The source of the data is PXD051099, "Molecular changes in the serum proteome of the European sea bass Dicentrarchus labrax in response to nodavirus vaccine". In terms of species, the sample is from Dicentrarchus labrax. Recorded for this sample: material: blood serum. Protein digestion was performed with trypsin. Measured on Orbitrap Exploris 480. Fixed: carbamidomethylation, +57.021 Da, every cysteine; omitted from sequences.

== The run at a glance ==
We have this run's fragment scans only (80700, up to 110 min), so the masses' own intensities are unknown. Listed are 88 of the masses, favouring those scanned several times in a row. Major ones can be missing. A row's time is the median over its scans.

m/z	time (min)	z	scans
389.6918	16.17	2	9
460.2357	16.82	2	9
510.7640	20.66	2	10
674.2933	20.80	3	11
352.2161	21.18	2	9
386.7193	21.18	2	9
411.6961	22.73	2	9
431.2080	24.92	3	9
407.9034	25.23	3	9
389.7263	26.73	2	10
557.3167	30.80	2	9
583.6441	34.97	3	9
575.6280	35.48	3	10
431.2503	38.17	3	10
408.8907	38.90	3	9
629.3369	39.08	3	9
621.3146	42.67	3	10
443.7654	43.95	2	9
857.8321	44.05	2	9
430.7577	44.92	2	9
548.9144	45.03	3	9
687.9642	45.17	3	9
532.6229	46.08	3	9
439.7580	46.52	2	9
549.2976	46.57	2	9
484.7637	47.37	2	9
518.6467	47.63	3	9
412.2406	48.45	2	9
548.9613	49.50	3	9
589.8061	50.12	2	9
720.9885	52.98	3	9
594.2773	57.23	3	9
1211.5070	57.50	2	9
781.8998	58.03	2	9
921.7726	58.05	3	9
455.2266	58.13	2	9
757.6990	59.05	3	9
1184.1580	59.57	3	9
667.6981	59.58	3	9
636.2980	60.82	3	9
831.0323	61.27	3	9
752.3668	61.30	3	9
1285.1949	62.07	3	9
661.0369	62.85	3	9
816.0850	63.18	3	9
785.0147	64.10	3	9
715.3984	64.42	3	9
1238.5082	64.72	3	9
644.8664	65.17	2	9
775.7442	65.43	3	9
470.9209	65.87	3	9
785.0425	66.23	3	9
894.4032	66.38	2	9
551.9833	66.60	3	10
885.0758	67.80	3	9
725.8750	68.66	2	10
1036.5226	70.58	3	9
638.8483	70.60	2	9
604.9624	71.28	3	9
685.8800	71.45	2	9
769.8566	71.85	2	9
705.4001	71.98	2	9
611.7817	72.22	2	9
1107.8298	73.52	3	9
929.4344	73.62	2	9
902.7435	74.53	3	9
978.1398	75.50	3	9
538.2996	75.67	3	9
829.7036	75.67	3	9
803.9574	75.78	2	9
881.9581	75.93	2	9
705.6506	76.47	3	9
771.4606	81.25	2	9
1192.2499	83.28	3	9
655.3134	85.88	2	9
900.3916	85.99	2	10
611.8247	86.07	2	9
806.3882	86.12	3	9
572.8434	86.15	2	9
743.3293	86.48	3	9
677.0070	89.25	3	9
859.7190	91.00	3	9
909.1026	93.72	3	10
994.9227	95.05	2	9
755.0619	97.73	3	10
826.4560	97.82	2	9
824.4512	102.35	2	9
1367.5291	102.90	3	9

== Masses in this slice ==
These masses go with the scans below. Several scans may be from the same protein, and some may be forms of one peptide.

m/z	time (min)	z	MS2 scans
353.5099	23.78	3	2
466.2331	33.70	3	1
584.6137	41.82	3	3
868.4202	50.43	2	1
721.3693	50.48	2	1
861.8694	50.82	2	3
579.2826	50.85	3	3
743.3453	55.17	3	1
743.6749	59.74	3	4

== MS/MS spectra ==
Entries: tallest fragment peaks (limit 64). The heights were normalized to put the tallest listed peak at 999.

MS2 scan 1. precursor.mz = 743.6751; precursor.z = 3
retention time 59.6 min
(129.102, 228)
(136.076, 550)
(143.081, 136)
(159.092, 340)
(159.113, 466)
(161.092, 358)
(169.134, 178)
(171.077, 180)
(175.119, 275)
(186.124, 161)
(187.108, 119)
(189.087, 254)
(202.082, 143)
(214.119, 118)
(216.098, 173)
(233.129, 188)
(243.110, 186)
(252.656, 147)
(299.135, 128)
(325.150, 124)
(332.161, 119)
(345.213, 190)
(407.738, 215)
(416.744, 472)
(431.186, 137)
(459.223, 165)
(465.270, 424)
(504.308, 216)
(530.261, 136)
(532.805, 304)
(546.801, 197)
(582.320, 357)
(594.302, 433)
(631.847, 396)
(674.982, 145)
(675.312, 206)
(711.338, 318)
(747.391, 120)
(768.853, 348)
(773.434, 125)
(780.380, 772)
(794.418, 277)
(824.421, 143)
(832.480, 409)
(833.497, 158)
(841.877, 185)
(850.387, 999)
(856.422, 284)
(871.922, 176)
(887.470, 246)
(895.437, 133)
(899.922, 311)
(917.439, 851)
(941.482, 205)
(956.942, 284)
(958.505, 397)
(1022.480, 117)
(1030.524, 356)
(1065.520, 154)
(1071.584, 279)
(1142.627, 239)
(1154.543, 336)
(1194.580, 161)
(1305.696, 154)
Candidates:
1) TSQNVYN[Deamidated]NNYLHWYQQR, probability 85%
2) TSQNVYNN[Deamidated]NYLHWYQQR, probability 10%
Protein: Ig-like domain-containing protein (A0A8P4GN90)
Peaks accounted for under the best match: imm. Y 136.076, imm. W 159.092, a2 161.092, b2-H2O 171.077, y1 175.119, int. NV-CO 186.124, b2 189.087, int. NV 214.119, int. SQ 216.098, int. QN 243.110, b3-H2O 299.135, b4 431.186, y6(2+) 459.223, b5 530.261, y4 594.302, b6-H2O 675.312, y10(2+) 711.338, y11(2+) 768.853, y5 780.380, y12-NH3(2+) 841.877, y12(2+) 850.387, y13(2+) 899.922, y6 917.439, y14(2+) 956.942, y7 1030.524

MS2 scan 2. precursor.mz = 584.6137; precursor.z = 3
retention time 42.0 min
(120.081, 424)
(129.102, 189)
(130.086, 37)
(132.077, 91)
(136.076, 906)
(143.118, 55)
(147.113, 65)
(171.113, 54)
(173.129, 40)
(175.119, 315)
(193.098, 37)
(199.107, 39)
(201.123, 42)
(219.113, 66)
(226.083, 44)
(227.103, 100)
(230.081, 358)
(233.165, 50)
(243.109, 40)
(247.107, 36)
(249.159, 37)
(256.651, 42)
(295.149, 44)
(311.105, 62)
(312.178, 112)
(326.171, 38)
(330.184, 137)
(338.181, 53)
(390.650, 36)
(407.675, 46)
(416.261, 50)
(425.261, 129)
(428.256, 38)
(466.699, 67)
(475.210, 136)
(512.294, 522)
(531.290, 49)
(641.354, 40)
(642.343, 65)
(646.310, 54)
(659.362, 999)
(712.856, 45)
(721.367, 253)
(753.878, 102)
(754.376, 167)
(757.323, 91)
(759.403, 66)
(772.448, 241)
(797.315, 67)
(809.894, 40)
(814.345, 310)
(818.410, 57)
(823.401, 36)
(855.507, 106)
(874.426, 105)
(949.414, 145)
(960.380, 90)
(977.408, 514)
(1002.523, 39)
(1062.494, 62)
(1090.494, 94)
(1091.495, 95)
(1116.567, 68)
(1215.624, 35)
Candidates:
1) YM[Oxidation]PEVNKDLDDLQR, probability 99%
Protein: Fibrinogen gamma chain (A0A8C4IIX8)
Peaks accounted for: imm. Y 136.076, y1 175.119, b2-CH4SO 247.107, b2 311.105, int. PEV 326.171, y3 416.261, y4 531.290, y5 646.310, y12-NH3(2+) 712.856, y12(2+) 721.367, y6 759.403, y7 874.426, y8 1002.523, y9 1116.567, y10 1215.624

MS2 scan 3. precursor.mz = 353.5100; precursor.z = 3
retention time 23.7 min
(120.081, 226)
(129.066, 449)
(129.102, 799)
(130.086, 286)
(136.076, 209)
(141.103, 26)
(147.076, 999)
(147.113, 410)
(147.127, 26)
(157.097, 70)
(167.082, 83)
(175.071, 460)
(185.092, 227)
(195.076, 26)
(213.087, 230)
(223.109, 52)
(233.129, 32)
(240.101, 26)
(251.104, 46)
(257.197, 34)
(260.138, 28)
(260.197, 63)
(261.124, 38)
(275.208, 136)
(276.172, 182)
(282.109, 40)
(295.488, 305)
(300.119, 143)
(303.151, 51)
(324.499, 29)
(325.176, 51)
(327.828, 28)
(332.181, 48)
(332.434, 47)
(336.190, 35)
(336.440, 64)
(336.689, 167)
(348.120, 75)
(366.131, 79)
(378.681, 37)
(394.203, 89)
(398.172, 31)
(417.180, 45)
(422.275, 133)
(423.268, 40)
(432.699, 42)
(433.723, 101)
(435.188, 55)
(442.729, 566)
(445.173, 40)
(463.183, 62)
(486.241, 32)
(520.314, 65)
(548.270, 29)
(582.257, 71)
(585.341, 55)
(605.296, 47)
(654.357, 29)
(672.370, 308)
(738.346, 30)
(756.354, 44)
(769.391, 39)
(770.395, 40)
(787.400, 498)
Candidates:
1) SSPDSYFKK, probability 99%
Protein: Fibrinogen gamma chain (A0A8C4IIX8)
Peaks accounted for: imm. F 120.081, y1-H2O 129.102, y1-NH3 130.086, imm. Y 136.076, a2 147.076, y1 147.113, int. SP-CO 157.097, int. SP-H2O 167.082, b2 175.071, int. SP 185.092, int. PD 213.087, int. SY-CO 223.109, int. SY 251.104, y2-H2O 257.197, y2 275.208, int. FK 276.172, int. SPD-H2O 282.109, y7(3+) 295.488, int. SPD 300.119, y8(3+) 324.499, y5(2+) 336.689, int. DSY-H2O 348.120, int. DSY 366.131, y6(2+) 394.203, int. SYF 398.172, y3 422.275, y7-H2O(2+) 433.723, y7(2+) 442.729, int. PDSY 463.183, y8(2+) 486.241, y4 585.341, y5-H2O 654.357, y5 672.370, int. PDSYFK 738.346, y6-H2O 769.391, y6 787.400

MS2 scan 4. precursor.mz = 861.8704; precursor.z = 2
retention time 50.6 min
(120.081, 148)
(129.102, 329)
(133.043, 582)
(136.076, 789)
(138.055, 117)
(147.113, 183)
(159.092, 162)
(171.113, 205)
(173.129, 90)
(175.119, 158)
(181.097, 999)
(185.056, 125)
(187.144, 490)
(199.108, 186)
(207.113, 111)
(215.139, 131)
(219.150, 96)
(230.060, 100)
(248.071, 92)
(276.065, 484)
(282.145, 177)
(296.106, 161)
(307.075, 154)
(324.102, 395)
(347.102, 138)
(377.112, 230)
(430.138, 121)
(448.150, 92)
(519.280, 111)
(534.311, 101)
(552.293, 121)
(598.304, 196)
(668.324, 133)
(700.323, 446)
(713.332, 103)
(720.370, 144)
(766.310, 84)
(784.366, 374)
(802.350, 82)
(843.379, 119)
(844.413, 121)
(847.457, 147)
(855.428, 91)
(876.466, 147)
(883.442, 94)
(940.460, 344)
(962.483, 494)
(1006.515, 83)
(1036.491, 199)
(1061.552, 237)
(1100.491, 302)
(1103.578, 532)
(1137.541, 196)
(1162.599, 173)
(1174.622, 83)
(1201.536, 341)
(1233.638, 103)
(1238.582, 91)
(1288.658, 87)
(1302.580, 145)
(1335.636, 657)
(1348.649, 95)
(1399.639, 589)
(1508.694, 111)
Candidates:
1) YCPTTCGVADYM[Oxidation]LR, probability 99%
Protein: Fibrinogen gamma chain (A0A8C4IIX8)
Peaks accounted for: imm. C(cam) 133.043, imm. Y 136.076, y1 175.119, a2 296.106, b2 324.102, y4 598.304, y12-CH4SO(2+) 668.324, y12(2+) 700.323, y5 713.332, y6-CH4SO 720.370, y6 784.366, y8-CH4SO 876.466, y7 883.442, y8 940.460, y9-CH4SO 1036.491, y9 1100.491, y10-CH4SO 1137.541, y10 1201.536, y11-CH4SO 1238.582, y11 1302.580, y12-CH4SO 1335.636, y12 1399.639

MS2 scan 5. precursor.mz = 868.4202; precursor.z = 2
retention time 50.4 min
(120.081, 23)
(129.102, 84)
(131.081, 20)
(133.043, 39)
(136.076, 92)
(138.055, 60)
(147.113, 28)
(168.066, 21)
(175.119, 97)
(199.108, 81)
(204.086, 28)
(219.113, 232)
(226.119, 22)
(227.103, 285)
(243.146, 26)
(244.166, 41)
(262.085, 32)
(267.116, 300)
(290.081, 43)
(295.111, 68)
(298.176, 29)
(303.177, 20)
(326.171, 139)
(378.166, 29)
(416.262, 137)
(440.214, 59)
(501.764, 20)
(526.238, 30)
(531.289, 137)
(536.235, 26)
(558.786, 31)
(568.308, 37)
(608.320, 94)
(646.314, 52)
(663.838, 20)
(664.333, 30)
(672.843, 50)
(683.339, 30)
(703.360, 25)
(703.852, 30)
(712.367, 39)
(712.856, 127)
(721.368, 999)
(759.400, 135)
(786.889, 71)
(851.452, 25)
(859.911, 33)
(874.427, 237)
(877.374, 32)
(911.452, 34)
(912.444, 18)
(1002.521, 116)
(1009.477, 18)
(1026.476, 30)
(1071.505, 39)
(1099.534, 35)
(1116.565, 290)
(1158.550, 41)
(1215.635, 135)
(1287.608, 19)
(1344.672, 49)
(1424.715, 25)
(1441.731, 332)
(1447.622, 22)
Relative to scan 2, this peptide measures about 15.99 Da lighter. Recurring here: that scan's y4, y5, y6, y7, y8, y9, y10 and y12(2+). Shifted by that mass: that scan's b2 to 295.111.
Candidates:
1) YMPEVNKDLDDLQR, probability 99%
Protein: Fibrinogen gamma chain (A0A8C4IIX8)
Peaks accounted for: imm. Y 136.076, y1 175.119, int. PE-CO 199.108, int. PE 227.103, int. NK 243.146, a2 267.116, b2 295.111, y2 303.177, int. PEV 326.171, y3 416.262, int. PEVN 440.214, y8(2+) 501.764, y4 531.289, y9(2+) 558.786, int. PEVNK 568.308, y10(2+) 608.320, y5 646.314, y11-H2O(2+) 663.838, y11-NH3(2+) 664.333, y11(2+) 672.843, int. PEVNKD 683.339, y12-H2O(2+) 712.367, y12-NH3(2+) 712.856, y12(2+) 721.368, y6 759.400, y13(2+) 786.889, precursor-NH3(2+) 859.911, y7 874.427, y8 1002.521, y9-NH3 1099.534, y9 1116.565, y10 1215.635, y11 1344.672, y12 1441.731

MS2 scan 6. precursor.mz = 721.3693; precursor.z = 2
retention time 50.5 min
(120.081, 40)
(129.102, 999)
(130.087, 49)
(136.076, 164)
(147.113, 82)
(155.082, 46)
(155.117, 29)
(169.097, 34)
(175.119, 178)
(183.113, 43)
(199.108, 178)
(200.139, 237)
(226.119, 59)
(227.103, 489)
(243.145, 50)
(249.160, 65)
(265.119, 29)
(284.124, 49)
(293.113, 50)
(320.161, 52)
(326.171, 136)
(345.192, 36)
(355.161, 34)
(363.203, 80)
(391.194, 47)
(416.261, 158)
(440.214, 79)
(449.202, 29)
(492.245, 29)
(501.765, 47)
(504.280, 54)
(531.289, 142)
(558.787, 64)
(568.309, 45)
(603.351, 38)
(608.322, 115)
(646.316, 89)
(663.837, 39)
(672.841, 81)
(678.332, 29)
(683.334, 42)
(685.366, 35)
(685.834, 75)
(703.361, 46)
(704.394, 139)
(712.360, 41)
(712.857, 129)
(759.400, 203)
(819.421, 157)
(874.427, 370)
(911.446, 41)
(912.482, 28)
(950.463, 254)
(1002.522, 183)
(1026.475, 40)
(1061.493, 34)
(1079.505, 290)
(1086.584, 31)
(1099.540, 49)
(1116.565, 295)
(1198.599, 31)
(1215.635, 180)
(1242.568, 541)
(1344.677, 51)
Against scan 5, this peptide measures about 294.10 Da lighter. The peaks in common include scan 5's y8, y8(2+), y9, y9(2+), y10, y10(2+), y11 and y11(2+).
Candidates:
1) PEVNKDLDDLQR, probability 99%
Protein: Fibrinogen gamma chain (A0A8C4IIX8)
Peaks accounted for: y1 175.119, a2 199.108, b2 227.103, int. NK 243.145, b3 326.171, y3 416.261, b4 440.214, y8(2+) 501.765, y4 531.289, y9(2+) 558.787, b5 568.309, y10(2+) 608.322, y5 646.316, y11-H2O(2+) 663.837, y11(2+) 672.841, b6 683.334, precursor-H2O(2+) 712.360, precursor-NH3(2+) 712.857, y6 759.400, y7 874.427, b8 911.446, y8 1002.522, b9 1026.475, y9-NH3 1099.540, y9 1116.565, y10-NH3 1198.599, y10 1215.635, y11 1344.677

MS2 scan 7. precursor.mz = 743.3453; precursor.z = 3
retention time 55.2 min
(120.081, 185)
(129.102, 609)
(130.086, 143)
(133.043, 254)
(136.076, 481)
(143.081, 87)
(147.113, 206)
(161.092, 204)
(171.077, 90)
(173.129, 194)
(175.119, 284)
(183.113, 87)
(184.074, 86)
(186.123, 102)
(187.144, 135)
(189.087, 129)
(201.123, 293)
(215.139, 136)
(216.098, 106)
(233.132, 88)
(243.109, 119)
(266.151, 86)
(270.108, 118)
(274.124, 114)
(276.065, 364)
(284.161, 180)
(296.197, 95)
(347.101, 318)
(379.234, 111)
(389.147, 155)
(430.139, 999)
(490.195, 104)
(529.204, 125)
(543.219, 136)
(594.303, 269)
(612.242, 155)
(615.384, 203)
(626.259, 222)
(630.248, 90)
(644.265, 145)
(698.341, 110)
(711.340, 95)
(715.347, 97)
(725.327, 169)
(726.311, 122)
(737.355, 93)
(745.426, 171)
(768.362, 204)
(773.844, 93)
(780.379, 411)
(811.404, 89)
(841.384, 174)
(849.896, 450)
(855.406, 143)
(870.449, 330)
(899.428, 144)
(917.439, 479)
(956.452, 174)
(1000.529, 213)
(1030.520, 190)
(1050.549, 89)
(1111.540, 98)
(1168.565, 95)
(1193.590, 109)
Compared with scan 1, this peptide measures about 0.99 Da lighter. Shared peaks include that scan's b2, y1, y4, y5, y6, y7 and y10(2+). Moved by the same mass, divided by the ion's charge: that scan's y11(2+) to 768.362, y12(2+) to 849.896, y13(2+) to 899.428, y14(2+) to 956.452.
Candidates:
1) TSQNVYNNNYLHWYQQR, probability 99%
Protein: Ig-like domain-containing protein (A0A8P4GN90)
Peaks accounted for: imm. Y 136.076, a2 161.092, b2-H2O 171.077, y1 175.119, b2 189.087, y4 594.303, y10(2+) 711.340, y11(2+) 768.362, y5 780.379, y12-NH3(2+) 841.384, y12(2+) 849.896, y13(2+) 899.428, y6 917.439, y14(2+) 956.452, y7 1030.520, y8 1193.590

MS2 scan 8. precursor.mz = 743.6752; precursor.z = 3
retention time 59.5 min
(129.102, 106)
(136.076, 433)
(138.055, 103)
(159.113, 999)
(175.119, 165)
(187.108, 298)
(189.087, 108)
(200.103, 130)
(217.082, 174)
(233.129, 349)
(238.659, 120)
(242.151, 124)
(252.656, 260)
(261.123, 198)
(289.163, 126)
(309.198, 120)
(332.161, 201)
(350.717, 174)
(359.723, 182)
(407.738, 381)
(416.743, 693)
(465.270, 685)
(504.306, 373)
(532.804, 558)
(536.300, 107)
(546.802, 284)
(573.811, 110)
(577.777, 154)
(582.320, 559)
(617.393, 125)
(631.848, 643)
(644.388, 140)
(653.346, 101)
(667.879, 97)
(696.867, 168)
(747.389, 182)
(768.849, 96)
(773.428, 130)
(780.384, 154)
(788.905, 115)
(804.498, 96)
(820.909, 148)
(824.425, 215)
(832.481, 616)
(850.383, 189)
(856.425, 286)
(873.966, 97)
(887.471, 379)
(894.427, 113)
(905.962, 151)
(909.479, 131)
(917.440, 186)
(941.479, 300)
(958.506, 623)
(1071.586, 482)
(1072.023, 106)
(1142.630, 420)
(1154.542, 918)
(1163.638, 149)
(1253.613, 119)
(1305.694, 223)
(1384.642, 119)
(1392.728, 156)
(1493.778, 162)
Candidates:
1) TSQNVYNN[Deamidated]NYLHWYQQR, probability 30%
2) TSQNVYN[Deamidated]NNYLHWYQQR, probability 25%
3) TSQNVYNNN[Deamidated]YLHWYQQR, probability 20%
4) other, probability 25%
Protein: Ig-like domain-containing protein (A0A8P4GN90), if the peptide is right
Peaks accounted for under the best match: imm. Y 136.076, y1 175.119, b2 189.087, y11(2+) 768.849, y5 780.384, y12(2+) 850.383, y6 917.440

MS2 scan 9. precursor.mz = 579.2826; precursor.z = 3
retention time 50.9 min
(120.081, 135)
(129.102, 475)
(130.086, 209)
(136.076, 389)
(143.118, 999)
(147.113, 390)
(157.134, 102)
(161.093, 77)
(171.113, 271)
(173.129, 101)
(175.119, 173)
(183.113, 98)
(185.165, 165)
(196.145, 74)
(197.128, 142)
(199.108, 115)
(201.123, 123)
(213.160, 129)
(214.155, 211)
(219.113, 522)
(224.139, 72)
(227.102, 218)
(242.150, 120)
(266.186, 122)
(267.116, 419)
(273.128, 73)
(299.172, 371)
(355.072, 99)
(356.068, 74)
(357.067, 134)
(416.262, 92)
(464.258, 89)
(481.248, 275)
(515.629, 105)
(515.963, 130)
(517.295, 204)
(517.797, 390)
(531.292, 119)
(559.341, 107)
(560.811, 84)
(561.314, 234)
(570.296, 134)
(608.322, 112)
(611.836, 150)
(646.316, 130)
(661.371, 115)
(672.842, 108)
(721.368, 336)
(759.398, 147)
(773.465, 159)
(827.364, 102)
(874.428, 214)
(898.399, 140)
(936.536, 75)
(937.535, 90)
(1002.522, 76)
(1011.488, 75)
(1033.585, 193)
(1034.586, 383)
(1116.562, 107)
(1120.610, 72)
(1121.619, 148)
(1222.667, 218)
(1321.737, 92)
Same neutral mass as scan 5, at another charge and at about the same time. Recurring here: that scan's y5, y6, y7, y8, y9, y10(2+), y11(2+) and y12(2+).
Candidates:
1) YMPEVNKDLDDLQR, probability 99%
Protein: Fibrinogen gamma chain (A0A8C4IIX8)
Peaks accounted for: imm. Y 136.076, y1 175.119, a2 267.116, y3 416.262, y12(3+) 481.248, y4 531.292, y10(2+) 608.322, y5 646.316, y11(2+) 672.842, y12(2+) 721.368, y6 759.398, y7 874.428, y8 1002.522, y9 1116.562
Likely also present: GIQIVTSPYTIHFKK (3+, m/z 578.00): y1 147.113, b2 171.113, b3 299.172, y6 773.465, y7 936.536, y8 1033.585, y9 1120.610

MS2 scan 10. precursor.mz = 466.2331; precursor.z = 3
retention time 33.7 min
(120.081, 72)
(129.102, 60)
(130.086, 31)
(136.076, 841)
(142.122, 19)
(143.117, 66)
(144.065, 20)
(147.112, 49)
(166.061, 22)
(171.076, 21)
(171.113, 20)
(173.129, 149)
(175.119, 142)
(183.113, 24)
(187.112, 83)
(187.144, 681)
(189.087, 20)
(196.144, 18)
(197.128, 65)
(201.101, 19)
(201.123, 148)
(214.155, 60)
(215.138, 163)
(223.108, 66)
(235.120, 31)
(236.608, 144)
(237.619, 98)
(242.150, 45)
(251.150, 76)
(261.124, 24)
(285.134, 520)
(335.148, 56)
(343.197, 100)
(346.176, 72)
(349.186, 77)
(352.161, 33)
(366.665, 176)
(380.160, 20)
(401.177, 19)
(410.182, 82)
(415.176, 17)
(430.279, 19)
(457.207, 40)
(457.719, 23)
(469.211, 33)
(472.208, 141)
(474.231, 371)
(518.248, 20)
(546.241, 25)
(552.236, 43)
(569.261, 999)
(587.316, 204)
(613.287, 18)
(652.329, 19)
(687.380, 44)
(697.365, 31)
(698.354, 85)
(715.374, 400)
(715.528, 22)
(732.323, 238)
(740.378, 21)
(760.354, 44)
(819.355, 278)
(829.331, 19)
Candidates: none found

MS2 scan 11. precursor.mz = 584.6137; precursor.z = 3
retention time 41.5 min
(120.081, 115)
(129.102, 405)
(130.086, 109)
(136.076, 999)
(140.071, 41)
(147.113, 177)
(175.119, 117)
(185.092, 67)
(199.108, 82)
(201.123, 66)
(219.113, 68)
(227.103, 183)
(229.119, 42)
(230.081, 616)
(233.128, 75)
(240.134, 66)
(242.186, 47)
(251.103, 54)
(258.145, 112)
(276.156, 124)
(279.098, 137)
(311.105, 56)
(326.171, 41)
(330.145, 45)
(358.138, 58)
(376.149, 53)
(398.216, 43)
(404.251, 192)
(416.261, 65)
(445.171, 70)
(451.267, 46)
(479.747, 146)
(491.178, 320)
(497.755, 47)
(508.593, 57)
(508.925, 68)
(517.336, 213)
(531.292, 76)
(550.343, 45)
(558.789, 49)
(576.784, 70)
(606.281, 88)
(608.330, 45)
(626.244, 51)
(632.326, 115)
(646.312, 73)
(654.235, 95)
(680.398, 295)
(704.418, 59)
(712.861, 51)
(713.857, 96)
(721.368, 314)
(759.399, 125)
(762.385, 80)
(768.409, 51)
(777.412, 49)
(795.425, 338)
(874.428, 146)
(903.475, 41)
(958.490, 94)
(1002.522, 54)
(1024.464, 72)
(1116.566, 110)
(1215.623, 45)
Same precursor as scan 2. Shared peaks include scan 2's y4, y5, y6, y7, y8, y9, y10 and y12(2+).
Candidates:
1) YM[Oxidation]PEVNKDLDDLQR, probability 99%
Protein: Fibrinogen gamma chain (A0A8C4IIX8)
Peaks accounted for: imm. Y 136.076, y1 175.119, b2 311.105, int. PEV 326.171, y3 416.261, y4 531.292, y9(2+) 558.789, y5 646.312, y12-NH3(2+) 712.861, y12(2+) 721.368, y6 759.399, y7 874.428, y8 1002.522, y9 1116.566, y10 1215.623

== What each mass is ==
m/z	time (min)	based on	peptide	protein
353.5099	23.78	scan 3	SSPDSYFKK	Fibrinogen gamma chain (A0A8C4IIX8)
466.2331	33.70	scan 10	unlabelled	-
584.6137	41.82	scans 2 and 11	YM[Oxidation]PEVNKDLDDLQR	Fibrinogen gamma chain (A0A8C4IIX8)
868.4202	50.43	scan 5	YMPEVNKDLDDLQR	Fibrinogen gamma chain (A0A8C4IIX8)
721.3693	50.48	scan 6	PEVNKDLDDLQR	Fibrinogen gamma chain (A0A8C4IIX8)
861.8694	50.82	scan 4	YCPTTCGVADYM[Oxidation]LR	Fibrinogen gamma chain (A0A8C4IIX8)
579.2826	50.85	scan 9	YMPEVNKDLDDLQR	Fibrinogen gamma chain (A0A8C4IIX8)
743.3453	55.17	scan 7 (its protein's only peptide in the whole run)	TSQNVYNNNYLHWYQQR	Ig-like domain-containing protein (A0A8P4GN90) (rests on one peptide)
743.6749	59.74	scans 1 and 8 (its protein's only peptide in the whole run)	TSQNVYN[Deamidated]NNYLHWYQQR (site uncertain)	Ig-like domain-containing protein (A0A8P4GN90) (rests on one peptide)

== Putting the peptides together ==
- Scans 2, 3, 4, 5, 6, 9 and 11: 4 peptides of Fibrinogen gamma chain (A0A8C4IIX8). These scans cover residues 41-68 and 97-105 of its 431 residues.